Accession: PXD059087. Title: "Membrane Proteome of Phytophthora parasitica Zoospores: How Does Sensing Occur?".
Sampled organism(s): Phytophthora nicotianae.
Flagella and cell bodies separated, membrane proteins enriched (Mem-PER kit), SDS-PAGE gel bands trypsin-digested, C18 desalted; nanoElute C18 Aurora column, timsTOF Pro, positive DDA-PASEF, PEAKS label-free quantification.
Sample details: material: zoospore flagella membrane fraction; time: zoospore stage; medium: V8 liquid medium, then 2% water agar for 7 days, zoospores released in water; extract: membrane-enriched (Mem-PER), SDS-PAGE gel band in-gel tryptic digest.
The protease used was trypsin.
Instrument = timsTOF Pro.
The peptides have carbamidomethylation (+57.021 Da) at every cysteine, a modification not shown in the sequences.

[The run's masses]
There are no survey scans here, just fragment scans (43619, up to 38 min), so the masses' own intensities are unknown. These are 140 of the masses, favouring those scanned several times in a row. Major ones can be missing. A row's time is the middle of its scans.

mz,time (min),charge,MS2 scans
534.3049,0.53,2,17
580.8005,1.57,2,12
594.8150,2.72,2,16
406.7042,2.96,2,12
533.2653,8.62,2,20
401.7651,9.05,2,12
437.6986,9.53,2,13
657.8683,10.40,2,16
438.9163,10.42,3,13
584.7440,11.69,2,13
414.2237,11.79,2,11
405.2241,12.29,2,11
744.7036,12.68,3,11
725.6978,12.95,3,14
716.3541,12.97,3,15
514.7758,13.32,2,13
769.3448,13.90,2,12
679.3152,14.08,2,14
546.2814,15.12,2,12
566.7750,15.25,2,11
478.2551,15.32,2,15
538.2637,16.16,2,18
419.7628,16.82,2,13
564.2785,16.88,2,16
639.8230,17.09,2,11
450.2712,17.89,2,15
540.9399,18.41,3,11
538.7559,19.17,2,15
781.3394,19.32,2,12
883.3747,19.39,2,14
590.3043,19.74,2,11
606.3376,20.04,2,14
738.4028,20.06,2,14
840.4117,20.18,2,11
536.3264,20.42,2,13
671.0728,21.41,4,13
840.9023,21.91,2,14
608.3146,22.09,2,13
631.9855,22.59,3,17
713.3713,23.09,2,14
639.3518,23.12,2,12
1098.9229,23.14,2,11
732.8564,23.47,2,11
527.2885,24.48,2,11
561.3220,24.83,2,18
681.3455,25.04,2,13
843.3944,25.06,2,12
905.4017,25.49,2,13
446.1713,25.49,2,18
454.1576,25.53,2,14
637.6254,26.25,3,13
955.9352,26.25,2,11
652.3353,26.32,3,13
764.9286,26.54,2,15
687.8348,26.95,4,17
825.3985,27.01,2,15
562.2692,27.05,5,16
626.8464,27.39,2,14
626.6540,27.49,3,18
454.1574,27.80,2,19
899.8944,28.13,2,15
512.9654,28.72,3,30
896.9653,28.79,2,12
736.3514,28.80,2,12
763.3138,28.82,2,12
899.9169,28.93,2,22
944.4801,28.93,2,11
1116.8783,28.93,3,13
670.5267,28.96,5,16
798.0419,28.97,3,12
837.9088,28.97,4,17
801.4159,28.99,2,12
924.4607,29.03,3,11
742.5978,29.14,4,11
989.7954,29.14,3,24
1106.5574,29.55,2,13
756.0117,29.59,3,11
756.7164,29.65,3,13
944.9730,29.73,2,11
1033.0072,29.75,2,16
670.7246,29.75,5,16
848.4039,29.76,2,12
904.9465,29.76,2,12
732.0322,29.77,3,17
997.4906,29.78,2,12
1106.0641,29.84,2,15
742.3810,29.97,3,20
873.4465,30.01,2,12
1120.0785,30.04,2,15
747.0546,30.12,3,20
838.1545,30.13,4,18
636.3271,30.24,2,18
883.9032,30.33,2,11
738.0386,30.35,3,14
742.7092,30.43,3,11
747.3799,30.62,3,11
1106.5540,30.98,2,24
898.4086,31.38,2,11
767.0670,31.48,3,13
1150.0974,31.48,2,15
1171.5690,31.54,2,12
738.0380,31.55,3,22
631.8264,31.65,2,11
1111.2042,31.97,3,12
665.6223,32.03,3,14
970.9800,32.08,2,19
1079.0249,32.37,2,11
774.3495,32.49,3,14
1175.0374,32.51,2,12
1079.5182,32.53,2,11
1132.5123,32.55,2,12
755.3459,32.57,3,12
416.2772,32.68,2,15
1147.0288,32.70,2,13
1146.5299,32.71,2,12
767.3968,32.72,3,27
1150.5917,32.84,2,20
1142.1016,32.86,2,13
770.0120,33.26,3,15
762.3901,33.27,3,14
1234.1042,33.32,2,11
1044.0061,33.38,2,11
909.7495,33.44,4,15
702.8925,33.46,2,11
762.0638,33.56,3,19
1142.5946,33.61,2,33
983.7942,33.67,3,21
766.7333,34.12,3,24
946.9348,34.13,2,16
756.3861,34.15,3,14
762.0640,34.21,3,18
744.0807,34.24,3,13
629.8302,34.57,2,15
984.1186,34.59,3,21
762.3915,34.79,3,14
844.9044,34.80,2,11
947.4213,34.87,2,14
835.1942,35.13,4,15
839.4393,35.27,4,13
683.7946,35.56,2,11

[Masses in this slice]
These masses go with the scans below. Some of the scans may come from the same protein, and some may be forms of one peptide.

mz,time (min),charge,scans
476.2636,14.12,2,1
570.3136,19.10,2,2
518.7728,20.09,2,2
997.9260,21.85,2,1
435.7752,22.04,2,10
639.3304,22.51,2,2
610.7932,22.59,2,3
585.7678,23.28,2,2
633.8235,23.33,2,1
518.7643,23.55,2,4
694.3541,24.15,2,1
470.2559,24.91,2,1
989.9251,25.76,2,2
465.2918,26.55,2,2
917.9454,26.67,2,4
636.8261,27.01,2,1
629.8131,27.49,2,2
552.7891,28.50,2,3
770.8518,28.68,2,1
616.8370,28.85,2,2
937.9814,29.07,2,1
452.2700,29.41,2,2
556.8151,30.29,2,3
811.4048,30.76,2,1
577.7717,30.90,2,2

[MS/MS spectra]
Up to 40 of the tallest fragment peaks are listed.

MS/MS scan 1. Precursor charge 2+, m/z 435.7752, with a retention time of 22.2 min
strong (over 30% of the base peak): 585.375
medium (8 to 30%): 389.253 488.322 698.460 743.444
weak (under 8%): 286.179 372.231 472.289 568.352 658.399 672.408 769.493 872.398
Assignments: 389.253 is y(3), 488.322 is y(4), 585.375 is y(5), 698.460 is y(6), 769.493 is y(7), 286.179 is b(3), 568.352 is y(5)-17
Candidate sequences:
1) TALPVLTR (near certain)
From: Major Facilitator Superfamily (MFS) (AM588_10003607, W2N5W7)

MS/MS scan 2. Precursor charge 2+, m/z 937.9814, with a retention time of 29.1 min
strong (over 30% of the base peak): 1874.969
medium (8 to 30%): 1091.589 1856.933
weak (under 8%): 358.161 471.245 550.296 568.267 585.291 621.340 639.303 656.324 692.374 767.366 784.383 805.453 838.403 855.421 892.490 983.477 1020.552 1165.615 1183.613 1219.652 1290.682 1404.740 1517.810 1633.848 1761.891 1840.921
Assignments: 550.296 is y(4), 621.340 is y(5), 692.374 is y(6), 805.453 is y(7), 892.490 is y(8), 1020.552 is y(9), 1091.589 is y(10), 1219.652 is y(11), 1290.682 is y(12), 1404.740 is y(13), 1517.810 is y(14), 1761.891 is y(16), 358.161 is b(3), 471.245 is b(4), 585.291 is b(5), 656.324 is b(6), 784.383 is b(7), 855.421 is b(8), 983.477 is b(9), 1183.613 is b(11), 568.267 is b(5)-17, 639.303 is b(6)-17, 767.366 is b(7)-17, 838.403 is b(8)-17, 1874.969 is precursor
Candidate sequences:
1) IEDLNAQAQSLAAQQFK (near certain)
From: Nascent polypeptide-associated complex subunit alpha protein (AM587_10004895, A0A0W8CUV3)

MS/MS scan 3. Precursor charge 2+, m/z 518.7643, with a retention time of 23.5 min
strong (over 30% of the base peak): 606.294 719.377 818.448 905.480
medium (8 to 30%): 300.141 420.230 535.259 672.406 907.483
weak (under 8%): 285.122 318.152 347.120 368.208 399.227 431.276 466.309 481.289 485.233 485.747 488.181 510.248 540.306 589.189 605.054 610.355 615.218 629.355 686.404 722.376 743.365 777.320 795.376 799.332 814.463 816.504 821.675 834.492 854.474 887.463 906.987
Assignments: 420.230 is y(3), 535.259 is y(4), 606.294 is y(5), 719.377 is y(6), 818.448 is y(7), 905.480 is y(8), 318.152 is b(3), 777.320 is b(7), 887.463 is y(8)-18, 300.141 is b(3)-18, 510.248 is precursor-17^2+, 399.227 is internal VLAD
Candidate sequences:
1) MSVLADCLK (near certain)
From: 40S ribosomal protein S15a (AM587_10013052, W2M3F1)

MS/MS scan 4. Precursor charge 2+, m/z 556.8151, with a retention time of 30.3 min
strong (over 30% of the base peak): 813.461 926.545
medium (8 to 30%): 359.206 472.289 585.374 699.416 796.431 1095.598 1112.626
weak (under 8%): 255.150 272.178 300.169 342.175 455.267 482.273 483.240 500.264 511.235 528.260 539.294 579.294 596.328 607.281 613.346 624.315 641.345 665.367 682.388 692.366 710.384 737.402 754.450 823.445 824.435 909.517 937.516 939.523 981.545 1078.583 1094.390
Assignments: 359.206 is y(3), 472.289 is y(4), 585.374 is y(5), 699.416 is y(6), 813.461 is y(7), 926.545 is y(8), 300.169 is b(2), 528.260 is b(4), 641.345 is b(5), 342.175 is y(3)-17, 455.267 is y(4)-17, 682.388 is y(6)-17, 796.431 is y(7)-17, 909.517 is y(8)-17, 511.235 is b(4)-17, 624.315 is b(5)-17, 737.402 is b(6)-17, 272.178 is a(2), 500.264 is a(4), 613.346 is a(5), 1112.626 is precursor
Candidate sequences:
1) WINNLLPSR (very likely)
From: 40S ribosomal protein S15a (AM587_10013052, W2M3F1)

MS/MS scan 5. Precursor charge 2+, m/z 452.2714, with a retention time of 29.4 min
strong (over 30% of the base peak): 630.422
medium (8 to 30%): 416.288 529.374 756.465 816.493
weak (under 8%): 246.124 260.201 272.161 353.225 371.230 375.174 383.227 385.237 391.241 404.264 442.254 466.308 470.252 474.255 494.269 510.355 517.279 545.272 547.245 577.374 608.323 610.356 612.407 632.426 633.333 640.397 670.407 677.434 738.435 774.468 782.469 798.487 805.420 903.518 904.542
Assignments: 260.201 is y(2), 416.288 is y(4), 529.374 is y(5), 630.422 is y(6), 816.493 is y(7), 545.272 is b(5), 612.407 is y(6)-18, 798.487 is y(7)-18, 246.124 is a(2), 517.279 is a(5), 272.161 is internal TIG, 371.230 is internal TIGV
Candidate sequences:
1) SWTIGVLK (near certain)
From: Major Facilitator Superfamily (MFS) (AM588_10003607, W2N5W7)

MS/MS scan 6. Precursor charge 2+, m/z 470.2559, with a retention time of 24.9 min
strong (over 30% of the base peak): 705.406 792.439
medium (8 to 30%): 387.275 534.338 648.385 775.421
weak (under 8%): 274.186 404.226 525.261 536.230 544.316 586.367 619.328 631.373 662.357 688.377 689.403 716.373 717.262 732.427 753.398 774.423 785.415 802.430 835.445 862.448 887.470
Assignments: 274.186 is y(2), 387.275 is y(3), 534.338 is y(4), 648.385 is y(5), 705.406 is y(6), 792.439 is y(7), 688.377 is y(6)-17, 774.423 is y(7)-18, 775.421 is y(7)-17
Candidate sequences:
1) FSGNFLVR (near certain)
From: Protein transporter Sec61 subunit alpha isoform 2 (L914_02622, W2HIH0)

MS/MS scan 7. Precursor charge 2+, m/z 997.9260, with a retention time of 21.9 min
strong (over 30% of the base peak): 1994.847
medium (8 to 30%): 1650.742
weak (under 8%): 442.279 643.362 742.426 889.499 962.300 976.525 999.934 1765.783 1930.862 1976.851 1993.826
Assignments: 442.279 is y(4), 643.362 is y(6), 742.426 is y(7), 889.499 is y(8), 976.525 is y(9), 1650.742 is y(15), 1765.783 is y(16), 962.300 is b(8), 1994.847 is precursor
Candidate sequences:
1) NDDPDM(+15.99)EEGSFVNSPAVR (very likely)
From: Uncharacterized protein (AM587_10017134, W2H2S4)

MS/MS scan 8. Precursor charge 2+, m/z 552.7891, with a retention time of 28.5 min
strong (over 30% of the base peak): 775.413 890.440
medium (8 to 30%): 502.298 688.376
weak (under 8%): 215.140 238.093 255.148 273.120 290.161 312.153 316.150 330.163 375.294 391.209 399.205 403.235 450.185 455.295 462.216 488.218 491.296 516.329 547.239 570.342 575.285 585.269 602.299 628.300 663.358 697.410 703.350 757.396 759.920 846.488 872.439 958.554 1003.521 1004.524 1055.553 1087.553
Assignments: 403.235 is y(3), 502.298 is y(4), 688.376 is y(5), 775.413 is y(6), 890.440 is y(7), 1003.521 is y(8), 215.140 is b(2), 330.163 is b(3), 273.120 is y(2)-17, 757.396 is y(6)-18, 872.439 is y(7)-18, 312.153 is b(3)-18, 585.269 is b(5)-18, 316.150 is internal LDS, 488.218 is internal DSWV, 1004.524 is y(8) M+1
Candidate sequences:
1) TLDSWVIDR (near certain)
From: NADH dehydrogenase [ubiquinone] 1 beta subcomplex subunit 9 (AM587_10011975, W2MNY8)

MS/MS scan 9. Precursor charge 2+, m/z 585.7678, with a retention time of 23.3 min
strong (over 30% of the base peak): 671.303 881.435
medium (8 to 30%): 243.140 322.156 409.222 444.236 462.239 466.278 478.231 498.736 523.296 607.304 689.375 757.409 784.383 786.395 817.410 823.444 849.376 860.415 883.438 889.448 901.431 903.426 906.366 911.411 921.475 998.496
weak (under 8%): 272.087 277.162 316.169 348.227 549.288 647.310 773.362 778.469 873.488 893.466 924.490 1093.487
Assignments: 322.156 is y(2), 671.303 is y(4), 784.383 is y(5), 881.435 is y(6), 498.736 is y(7)^2+, 849.376 is b(7), 444.236 is y(3)-64, 607.304 is y(4)-64, 272.087 is b(3)-18
Candidate sequences:
1) SSDPLYWM(+15.99)R (near certain)
From: Protein transporter Sec61 subunit alpha isoform 2 (L914_02622, W2HIH0)

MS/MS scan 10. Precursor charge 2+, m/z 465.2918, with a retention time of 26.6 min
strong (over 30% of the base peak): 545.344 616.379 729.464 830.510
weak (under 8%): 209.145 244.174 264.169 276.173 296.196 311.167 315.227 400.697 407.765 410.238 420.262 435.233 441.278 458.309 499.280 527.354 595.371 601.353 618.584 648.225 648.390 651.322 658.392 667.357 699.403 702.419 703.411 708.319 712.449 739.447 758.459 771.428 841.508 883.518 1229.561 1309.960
Assignments: 458.309 is y(4), 545.344 is y(5), 616.379 is y(6), 729.464 is y(7), 830.510 is y(8), 441.278 is y(4)-17, 264.169 is y(5)-18^2+, 296.196 is b(3)-18
Candidate sequences:
1) VTLASGLLR (near certain)
From: tyrosine--tRNA ligase (AM588_10010592, W2MUC0)

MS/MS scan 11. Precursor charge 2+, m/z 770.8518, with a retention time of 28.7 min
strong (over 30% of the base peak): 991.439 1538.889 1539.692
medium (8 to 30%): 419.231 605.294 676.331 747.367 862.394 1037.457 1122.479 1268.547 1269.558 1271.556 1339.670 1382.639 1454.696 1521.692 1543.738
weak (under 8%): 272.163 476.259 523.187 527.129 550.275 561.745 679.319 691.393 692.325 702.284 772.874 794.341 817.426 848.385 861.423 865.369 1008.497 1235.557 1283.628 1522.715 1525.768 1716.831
Assignments: 605.294 is y(5), 676.331 is y(6), 747.367 is y(7), 862.394 is y(8), 991.439 is y(9), 1122.479 is y(10), 561.745 is y(10)^2+, 1269.558 is y(11), 1382.639 is y(12), 272.163 is b(3), 419.231 is b(4), 550.275 is b(5), 679.319 is b(6), 794.341 is b(7), 865.369 is b(8), 523.187 is internal FMED
Candidate sequences:
1) SAIFMEDAAEDVSR (near certain)
From: tyrosine--tRNA ligase (AM588_10010592, W2MUC0)

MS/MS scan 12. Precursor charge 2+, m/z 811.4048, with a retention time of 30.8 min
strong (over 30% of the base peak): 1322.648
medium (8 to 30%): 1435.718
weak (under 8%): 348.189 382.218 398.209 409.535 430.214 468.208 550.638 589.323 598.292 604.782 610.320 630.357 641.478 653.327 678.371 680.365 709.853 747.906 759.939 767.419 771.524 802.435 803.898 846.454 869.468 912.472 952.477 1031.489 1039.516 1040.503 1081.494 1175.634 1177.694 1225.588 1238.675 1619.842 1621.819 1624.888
Assignments: 348.189 is y(3), 610.320 is y(5), 952.477 is y(8), 1039.516 is y(9), 1225.588 is y(10), 1322.648 is y(11), 1435.718 is y(12), 604.782 is y(10)-17^2+, 709.853 is y(12)-17^2+
Candidate sequences:
1) GEIPWSDNLYVNSK (near certain)
From: non-specific serine/threonine protein kinase (AM587_10015241, A0A0W8BYS8)

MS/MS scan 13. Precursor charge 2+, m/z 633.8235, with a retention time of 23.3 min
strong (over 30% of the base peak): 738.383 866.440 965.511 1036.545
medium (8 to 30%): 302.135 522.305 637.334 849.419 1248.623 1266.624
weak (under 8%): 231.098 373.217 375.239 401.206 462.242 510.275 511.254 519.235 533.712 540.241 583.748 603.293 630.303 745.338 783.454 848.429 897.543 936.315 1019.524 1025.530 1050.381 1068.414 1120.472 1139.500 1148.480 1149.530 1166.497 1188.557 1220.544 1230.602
Assignments: 375.239 is y(3), 522.305 is y(4), 637.334 is y(5), 738.383 is y(6), 866.440 is y(7), 965.511 is y(8), 1036.545 is y(9), 231.098 is b(2), 302.135 is b(3), 401.206 is b(4), 630.303 is b(6), 745.338 is b(7), 848.429 is y(7)-18, 849.419 is y(7)-17, 1019.524 is y(9)-17, 511.254 is b(5)-18
Candidate sequences:
1) TEAVQTDFLSR (near certain)
From: Uncharacterized protein (AM587_10017134, W2H2S4)

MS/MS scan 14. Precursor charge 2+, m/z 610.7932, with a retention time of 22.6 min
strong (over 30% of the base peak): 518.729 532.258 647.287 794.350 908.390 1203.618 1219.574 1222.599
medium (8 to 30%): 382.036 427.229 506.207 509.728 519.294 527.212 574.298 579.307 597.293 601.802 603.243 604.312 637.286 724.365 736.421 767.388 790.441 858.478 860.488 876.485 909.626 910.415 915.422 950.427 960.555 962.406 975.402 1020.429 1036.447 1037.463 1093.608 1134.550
Assignments: 532.258 is y(4), 647.287 is y(5), 794.350 is y(6), 908.390 is y(7), 1036.447 is y(8), 518.729 is y(8)^2+, 427.229 is b(4), 574.298 is b(5), 915.422 is b(8), 509.728 is y(8)-18^2+
Candidate sequences:
1) ALQNFDPEMR (near certain)
From: 30S ribosomal protein S9 (L914_02126, W2LV74)

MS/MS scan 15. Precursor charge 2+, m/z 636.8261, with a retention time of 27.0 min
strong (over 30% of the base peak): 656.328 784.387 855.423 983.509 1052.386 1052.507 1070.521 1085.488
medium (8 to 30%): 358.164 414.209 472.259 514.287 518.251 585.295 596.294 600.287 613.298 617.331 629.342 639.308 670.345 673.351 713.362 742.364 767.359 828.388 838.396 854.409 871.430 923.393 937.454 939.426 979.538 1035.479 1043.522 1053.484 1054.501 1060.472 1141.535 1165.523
Against scan 2, the neutral mass is about 602.31 Da lighter. Shared peaks include scan 2's b(3), b(5), b(6), b(7) and b(8). Moved by the same mass: scan 2's y(11) to 617.331 (y(6) here).
Assignments: 617.331 is y(6), 358.164 is b(3), 585.295 is b(5), 656.328 is b(6), 784.387 is b(7), 855.423 is b(8), 1070.521 is b(10), 670.345 is y(7)-18, 1141.535 is y(11)-18, 639.308 is b(6)-17, 767.359 is b(7)-17, 838.396 is b(8)-17, 1052.507 is b(10)-18, 1053.484 is b(10)-17
Candidate sequences:
1) IEDLNAQAQSLA (near certain)
From: Nascent polypeptide-associated complex subunit alpha protein (AM587_10004895, A0A0W8CUV3)

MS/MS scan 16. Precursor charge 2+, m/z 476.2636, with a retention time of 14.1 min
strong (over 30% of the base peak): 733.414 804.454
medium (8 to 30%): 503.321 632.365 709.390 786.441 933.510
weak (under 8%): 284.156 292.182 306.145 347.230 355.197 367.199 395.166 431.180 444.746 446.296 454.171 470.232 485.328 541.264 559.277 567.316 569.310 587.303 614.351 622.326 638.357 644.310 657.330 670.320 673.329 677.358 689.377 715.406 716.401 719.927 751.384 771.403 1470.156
Assignments: 347.230 is y(3), 446.296 is y(4), 503.321 is y(5), 632.365 is y(6), 733.414 is y(7), 804.454 is y(8), 614.351 is y(6)-18, 715.406 is y(7)-18, 786.441 is y(8)-18
Candidate sequences:
1) FATEGVTVK (near certain)
From: tyrosine--tRNA ligase (AM588_10010592, W2MUC0)

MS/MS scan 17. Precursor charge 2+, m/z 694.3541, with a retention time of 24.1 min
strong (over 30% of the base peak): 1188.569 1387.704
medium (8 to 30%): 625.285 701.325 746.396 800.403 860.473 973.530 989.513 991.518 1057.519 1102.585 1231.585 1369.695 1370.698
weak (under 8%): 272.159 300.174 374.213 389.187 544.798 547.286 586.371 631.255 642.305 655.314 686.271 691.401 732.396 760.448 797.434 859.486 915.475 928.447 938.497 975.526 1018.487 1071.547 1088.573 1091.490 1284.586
Assignments: 374.213 is y(3), 586.371 is y(5), 746.396 is y(6), 859.486 is y(7), 973.530 is y(8), 1102.585 is y(9), 642.305 is b(6), 625.285 is b(6)-17, 1387.704 is precursor
Candidate sequences:
1) GVEENLCVIQAR (very likely)
From: Uncharacterized protein (L914_10306, W2N995)

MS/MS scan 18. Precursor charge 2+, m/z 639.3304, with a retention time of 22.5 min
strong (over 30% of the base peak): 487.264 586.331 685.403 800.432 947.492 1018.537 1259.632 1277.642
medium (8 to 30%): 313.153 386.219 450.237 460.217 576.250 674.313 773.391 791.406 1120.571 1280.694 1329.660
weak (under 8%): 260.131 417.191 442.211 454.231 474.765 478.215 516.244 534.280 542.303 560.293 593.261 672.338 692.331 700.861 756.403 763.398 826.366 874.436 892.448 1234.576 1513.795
Assignments: 386.219 is y(3), 487.264 is y(4), 586.331 is y(5), 685.403 is y(6), 800.432 is y(7), 947.492 is y(8), 1018.537 is y(9), 560.293 is y(10)^2+, 593.261 is b(6), 692.331 is b(7), 791.406 is b(8), 892.448 is b(9), 313.153 is b(4)-18, 460.217 is b(5)-18, 674.313 is b(7)-18, 773.391 is b(8)-18, 874.436 is b(9)-18, 763.398 is a(8)
Candidate sequences:
1) SATAFDVVTPNR (near certain)
From: non-specific serine/threonine protein kinase (AM587_10015241, A0A0W8BYS8)

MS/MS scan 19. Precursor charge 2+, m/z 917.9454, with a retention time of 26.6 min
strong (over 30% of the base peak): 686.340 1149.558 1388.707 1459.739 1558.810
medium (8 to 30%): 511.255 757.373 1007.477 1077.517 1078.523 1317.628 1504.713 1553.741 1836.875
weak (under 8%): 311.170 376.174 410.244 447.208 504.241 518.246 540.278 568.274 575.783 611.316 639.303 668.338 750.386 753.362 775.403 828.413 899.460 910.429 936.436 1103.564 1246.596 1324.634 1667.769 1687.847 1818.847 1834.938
Assignments: 376.174 is y(3), 447.208 is y(4), 518.246 is y(5), 686.340 is y(7), 757.373 is y(8), 828.413 is y(9), 899.460 is y(10), 1324.634 is y(15), 311.170 is b(4), 511.255 is b(6), 750.386 is b(9), 936.436 is b(11), 1007.477 is b(12), 1078.523 is b(13), 1149.558 is b(14), 1246.596 is b(15), 1317.628 is b(16), 1388.707 is b(17), 1459.739 is b(18), 1558.810 is b(19), 1687.847 is b(20), 668.338 is y(7)-18, 410.244 is internal PAAAV
Candidate sequences:
1) APAAEAPAADAAAAPAAAVEE (near certain)
From: Nascent polypeptide-associated complex subunit alpha protein (AM587_10004895, A0A0W8CUV3)

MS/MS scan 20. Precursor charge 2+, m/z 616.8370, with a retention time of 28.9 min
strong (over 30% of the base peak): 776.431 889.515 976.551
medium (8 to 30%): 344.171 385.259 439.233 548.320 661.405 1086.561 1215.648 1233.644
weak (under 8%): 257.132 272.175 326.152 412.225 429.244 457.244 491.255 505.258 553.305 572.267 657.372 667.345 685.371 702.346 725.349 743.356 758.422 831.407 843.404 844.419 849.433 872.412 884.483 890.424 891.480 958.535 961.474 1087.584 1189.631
Assignments: 272.175 is y(2), 385.259 is y(3), 548.320 is y(4), 661.405 is y(5), 776.431 is y(6), 889.515 is y(7), 976.551 is y(8), 457.244 is b(5), 572.267 is b(6), 758.422 is y(6)-18, 958.535 is y(8)-18, 1087.584 is y(9)-17, 326.152 is b(4)-18, 439.233 is b(5)-18, 667.345 is b(7)-18, 429.244 is a(5)
Candidate sequences:
1) AGQSIDIYIPR (near certain)
From: 40S ribosomal protein S21 (AM587_10011160, W2MP07)

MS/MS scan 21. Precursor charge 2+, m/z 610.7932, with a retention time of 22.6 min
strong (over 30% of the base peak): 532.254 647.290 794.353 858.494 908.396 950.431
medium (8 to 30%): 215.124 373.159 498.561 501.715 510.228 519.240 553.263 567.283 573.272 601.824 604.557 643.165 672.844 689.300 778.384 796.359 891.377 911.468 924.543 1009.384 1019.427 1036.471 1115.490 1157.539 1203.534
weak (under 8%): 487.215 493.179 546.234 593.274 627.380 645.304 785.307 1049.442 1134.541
Same precursor as scan 14 and at about the same time. The peaks in common include that scan's y(4), y(5), y(6) and y(7).
Assignments: 532.254 is y(4), 647.290 is y(5), 794.353 is y(6), 908.396 is y(7), 1036.471 is y(8), 891.377 is y(7)-17, 1019.427 is y(8)-17
Candidate sequences:
1) ALQNFDPEMR (near certain)
From: 30S ribosomal protein S9 (L914_02126, W2LV74)

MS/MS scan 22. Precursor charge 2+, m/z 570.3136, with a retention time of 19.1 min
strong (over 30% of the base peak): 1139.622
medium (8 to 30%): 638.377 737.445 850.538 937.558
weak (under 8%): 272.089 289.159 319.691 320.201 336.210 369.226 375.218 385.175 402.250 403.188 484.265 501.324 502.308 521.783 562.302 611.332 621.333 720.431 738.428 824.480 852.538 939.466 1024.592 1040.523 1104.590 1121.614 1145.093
Assignments: 289.159 is y(2), 402.250 is y(3), 501.324 is y(4), 638.377 is y(5), 319.691 is y(5)^2+, 737.445 is y(6), 369.226 is y(6)^2+, 850.538 is y(7), 937.558 is y(8), 1024.592 is y(9), 403.188 is b(4), 272.089 is b(3)-18, 385.175 is b(4)-18, 1139.622 is precursor
Candidate sequences:
1) DSSIVHVLNR (near certain)
From: Protein transporter Sec61 subunit alpha isoform 2 (L914_02622, W2HIH0)

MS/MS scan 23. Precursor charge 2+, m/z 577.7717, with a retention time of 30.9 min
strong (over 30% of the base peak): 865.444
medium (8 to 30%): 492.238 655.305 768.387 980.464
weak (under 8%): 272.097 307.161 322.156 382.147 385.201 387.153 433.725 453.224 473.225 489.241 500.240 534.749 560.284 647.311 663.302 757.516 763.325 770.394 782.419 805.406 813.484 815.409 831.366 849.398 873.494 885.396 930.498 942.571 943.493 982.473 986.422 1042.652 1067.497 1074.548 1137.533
Compared with scan 9, this peptide measures about 15.99 Da lighter. Shifted by that mass: scan 9's y(4) to 655.305, y(5) to 768.387, y(6) to 865.444.
Assignments: 492.238 is y(3), 655.305 is y(4), 768.387 is y(5), 865.444 is y(6), 980.464 is y(7), 1067.497 is y(8), 387.153 is b(4), 500.240 is b(5), 663.302 is b(6), 831.366 is b(7)-18
Candidate sequences:
1) SSDPLYWMR (near certain)
From: Protein transporter Sec61 subunit alpha isoform 2 (L914_02622, W2HIH0)

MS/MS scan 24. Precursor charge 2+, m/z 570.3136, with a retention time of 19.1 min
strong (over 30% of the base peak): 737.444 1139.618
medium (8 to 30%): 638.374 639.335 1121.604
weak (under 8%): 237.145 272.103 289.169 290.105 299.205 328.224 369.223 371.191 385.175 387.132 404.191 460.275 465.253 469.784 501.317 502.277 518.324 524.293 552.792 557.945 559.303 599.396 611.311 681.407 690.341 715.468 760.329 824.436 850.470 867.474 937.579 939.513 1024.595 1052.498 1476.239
The same precursor as scan 22 and at about the same time. Shared peaks include scan 22's y(4), y(5), y(6), y(6)^2+ and y(9).
Assignments: 501.317 is y(4), 638.374 is y(5), 737.444 is y(6), 369.223 is y(6)^2+, 1024.595 is y(9), 460.275 is y(8)-18^2+, 385.175 is b(4)-18, 1139.618 is precursor
Candidate sequences:
1) DSSIVHVLNR (very likely)
From: Protein transporter Sec61 subunit alpha isoform 2 (L914_02622, W2HIH0)

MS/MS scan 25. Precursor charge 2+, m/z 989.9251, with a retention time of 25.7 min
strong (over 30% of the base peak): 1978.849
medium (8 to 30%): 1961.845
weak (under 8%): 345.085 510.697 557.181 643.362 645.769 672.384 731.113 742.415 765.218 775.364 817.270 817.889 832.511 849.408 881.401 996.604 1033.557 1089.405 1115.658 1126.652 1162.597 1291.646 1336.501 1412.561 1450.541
Assignments: 643.362 is y(6), 742.415 is y(7), 1033.557 is y(10), 1162.597 is y(11), 1291.646 is y(12), 817.889 is y(15)^2+, 557.181 is b(5), 817.270 is b(7), 1336.501 is b(12), 1450.541 is b(13), 1978.849 is precursor
Candidate sequences:
1) NDDPDMEEGSFVNSPAVR (very likely)
From: Uncharacterized protein (AM587_10017134, W2H2S4)

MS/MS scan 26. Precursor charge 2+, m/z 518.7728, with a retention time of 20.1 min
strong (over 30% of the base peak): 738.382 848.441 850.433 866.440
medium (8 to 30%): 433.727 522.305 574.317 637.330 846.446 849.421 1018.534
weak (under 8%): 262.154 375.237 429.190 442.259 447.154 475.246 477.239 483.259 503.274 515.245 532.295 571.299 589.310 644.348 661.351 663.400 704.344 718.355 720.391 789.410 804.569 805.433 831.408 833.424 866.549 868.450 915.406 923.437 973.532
Against scan 13, this peptide measures about 230.10 Da lighter. The peaks in common include that scan's y(3), y(4), y(5), y(6) and y(7). Moved by the same mass: scan 13's b(7) to 515.245 (b(5) here).
Assignments: 262.154 is y(2), 375.237 is y(3), 522.305 is y(4), 637.330 is y(5), 738.382 is y(6), 866.440 is y(7), 433.727 is y(7)^2+, 483.259 is y(8)^2+, 515.245 is b(5), 848.441 is y(7)-18, 849.421 is y(7)-17, 477.239 is internal TDFL
Candidate sequences:
1) AVQTDFLSR (near certain)
From: Uncharacterized protein (AM587_10017134, W2H2S4)

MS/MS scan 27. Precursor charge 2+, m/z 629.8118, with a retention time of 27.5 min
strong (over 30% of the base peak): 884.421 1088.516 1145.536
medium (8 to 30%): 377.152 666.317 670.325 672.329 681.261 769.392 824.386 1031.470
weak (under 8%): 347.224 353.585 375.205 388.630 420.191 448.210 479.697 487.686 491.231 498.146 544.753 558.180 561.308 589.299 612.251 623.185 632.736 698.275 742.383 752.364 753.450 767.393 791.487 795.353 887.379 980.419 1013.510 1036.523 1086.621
Assignments: 347.224 is y(3), 670.325 is y(5), 769.392 is y(6), 884.421 is y(7), 1088.516 is y(9), 544.753 is y(9)^2+, 1145.536 is y(10), 375.205 is b(4), 589.299 is b(6), 752.364 is b(7), 561.308 is a(6)
Candidate sequences:
1) IGGFDVYCTVK (near certain)
From: 30S ribosomal protein S9 (L914_02126, W2LV74)

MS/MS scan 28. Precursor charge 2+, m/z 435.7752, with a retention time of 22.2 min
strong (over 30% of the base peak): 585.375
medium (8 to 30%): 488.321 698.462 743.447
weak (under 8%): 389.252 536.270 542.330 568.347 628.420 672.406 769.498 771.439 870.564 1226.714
The same precursor as scan 1 and at about the same time. Recurring here: that scan's y(3), y(4), y(5), y(6) and y(7).
Assignments: 389.252 is y(3), 488.321 is y(4), 585.375 is y(5), 698.462 is y(6), 769.498 is y(7), 568.347 is y(5)-17
Candidate sequences:
1) TALPVLTR (near certain)
From: Major Facilitator Superfamily (MFS) (AM588_10003607, W2N5W7)

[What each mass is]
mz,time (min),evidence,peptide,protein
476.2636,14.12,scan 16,FATEGVTVK,tyrosine--tRNA ligase (W2MUC0)
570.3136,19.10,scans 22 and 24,DSSIVHVLNR,Protein transporter Sec61 subunit alpha isoform 2 (W2HIH0)
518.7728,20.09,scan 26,AVQTDFLSR,Uncharacterized protein (W2H2S4)
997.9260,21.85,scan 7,NDDPDM(+15.99)EEGSFVNSPAVR,Uncharacterized protein (W2H2S4)
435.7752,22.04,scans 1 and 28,TALPVLTR,Major Facilitator Superfamily (MFS) (W2N5W7)
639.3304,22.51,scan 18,SATAFDVVTPNR,non-specific serine/threonine protein kinase (A0A0W8BYS8)
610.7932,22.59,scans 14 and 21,ALQNFDPEMR,30S ribosomal protein S9 (W2LV74)
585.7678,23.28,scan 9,SSDPLYWM(+15.99)R,Protein transporter Sec61 subunit alpha isoform 2 (W2HIH0)
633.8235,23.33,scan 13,TEAVQTDFLSR,Uncharacterized protein (W2H2S4)
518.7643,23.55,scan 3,MSVLADCLK,40S ribosomal protein S15a (W2M3F1)
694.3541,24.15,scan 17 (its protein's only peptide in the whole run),GVEENLCVIQAR,Uncharacterized protein (W2N995) (rests on one peptide)
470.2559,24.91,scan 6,FSGNFLVR,Protein transporter Sec61 subunit alpha isoform 2 (W2HIH0)
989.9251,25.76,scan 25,NDDPDMEEGSFVNSPAVR,Uncharacterized protein (W2H2S4)
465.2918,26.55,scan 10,VTLASGLLR,tyrosine--tRNA ligase (W2MUC0)
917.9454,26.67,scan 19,APAAEAPAADAAAAPAAAVEE,Nascent polypeptide-associated complex subunit alpha protein (A0A0W8CUV3)
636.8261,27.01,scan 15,IEDLNAQAQSLA,Nascent polypeptide-associated complex subunit alpha protein (A0A0W8CUV3)
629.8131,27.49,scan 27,IGGFDVYCTVK,30S ribosomal protein S9 (W2LV74)
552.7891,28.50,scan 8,TLDSWVIDR,NADH dehydrogenase [ubiquinone] 1 beta subcomplex subunit 9 (W2MNY8)
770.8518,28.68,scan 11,SAIFMEDAAEDVSR,tyrosine--tRNA ligase (W2MUC0)
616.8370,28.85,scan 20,AGQSIDIYIPR,40S ribosomal protein S21 (W2MP07)
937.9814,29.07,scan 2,IEDLNAQAQSLAAQQFK,Nascent polypeptide-associated complex subunit alpha protein (A0A0W8CUV3)
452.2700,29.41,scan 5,SWTIGVLK,Major Facilitator Superfamily (MFS) (W2N5W7)
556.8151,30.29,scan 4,WINNLLPSR,40S ribosomal protein S15a (W2M3F1)
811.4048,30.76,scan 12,GEIPWSDNLYVNSK,non-specific serine/threonine protein kinase (A0A0W8BYS8)
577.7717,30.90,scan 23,SSDPLYWMR,Protein transporter Sec61 subunit alpha isoform 2 (W2HIH0)

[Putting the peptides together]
- Scans 1, 5 and 28: 2 peptides of Major Facilitator Superfamily (MFS) (AM588_10003607, W2N5W7). These scans cover residues 279-294 of its 321 residues.
- Scans 2, 15 and 19: 3 peptides of Nascent polypeptide-associated complex subunit alpha protein (AM587_10004895, A0A0W8CUV3). These scans cover residues 105-142 of its 593 residues.
- Scans 3 and 4: 2 peptides of 40S ribosomal protein S15a (AM587_10013052, W2M3F1). These scans cover residues 4-12 and 89-97 of its 130 residues.
- Scans 6, 9, 22, 23 and 24: 3 peptides of Protein transporter Sec61 subunit alpha isoform 2 (L914_02622, W2HIH0). These scans cover residues 56-64, 311-318 and 404-413 of its 474 residues.
- Scans 7, 13, 25 and 26: 3 peptides of Uncharacterized protein (AM587_10017134, W2H2S4). These scans cover residues 336-346 and 427-444 of its 445 residues.
- Scans 10, 11 and 16: 3 peptides of tyrosine--tRNA ligase (AM588_10010592, W2MUC0). These scans cover residues 83-91, 648-661 and 690-698 of its 765 residues.
- Scans 12 and 18: 2 peptides of non-specific serine/threonine protein kinase (AM587_10015241, A0A0W8BYS8). These scans cover residues 567-592 of its 618 residues.
- Scans 14, 21 and 27: 2 peptides of 30S ribosomal protein S9 (L914_02126, W2LV74). These scans cover residues 274-284 and 302-311 of its 346 residues.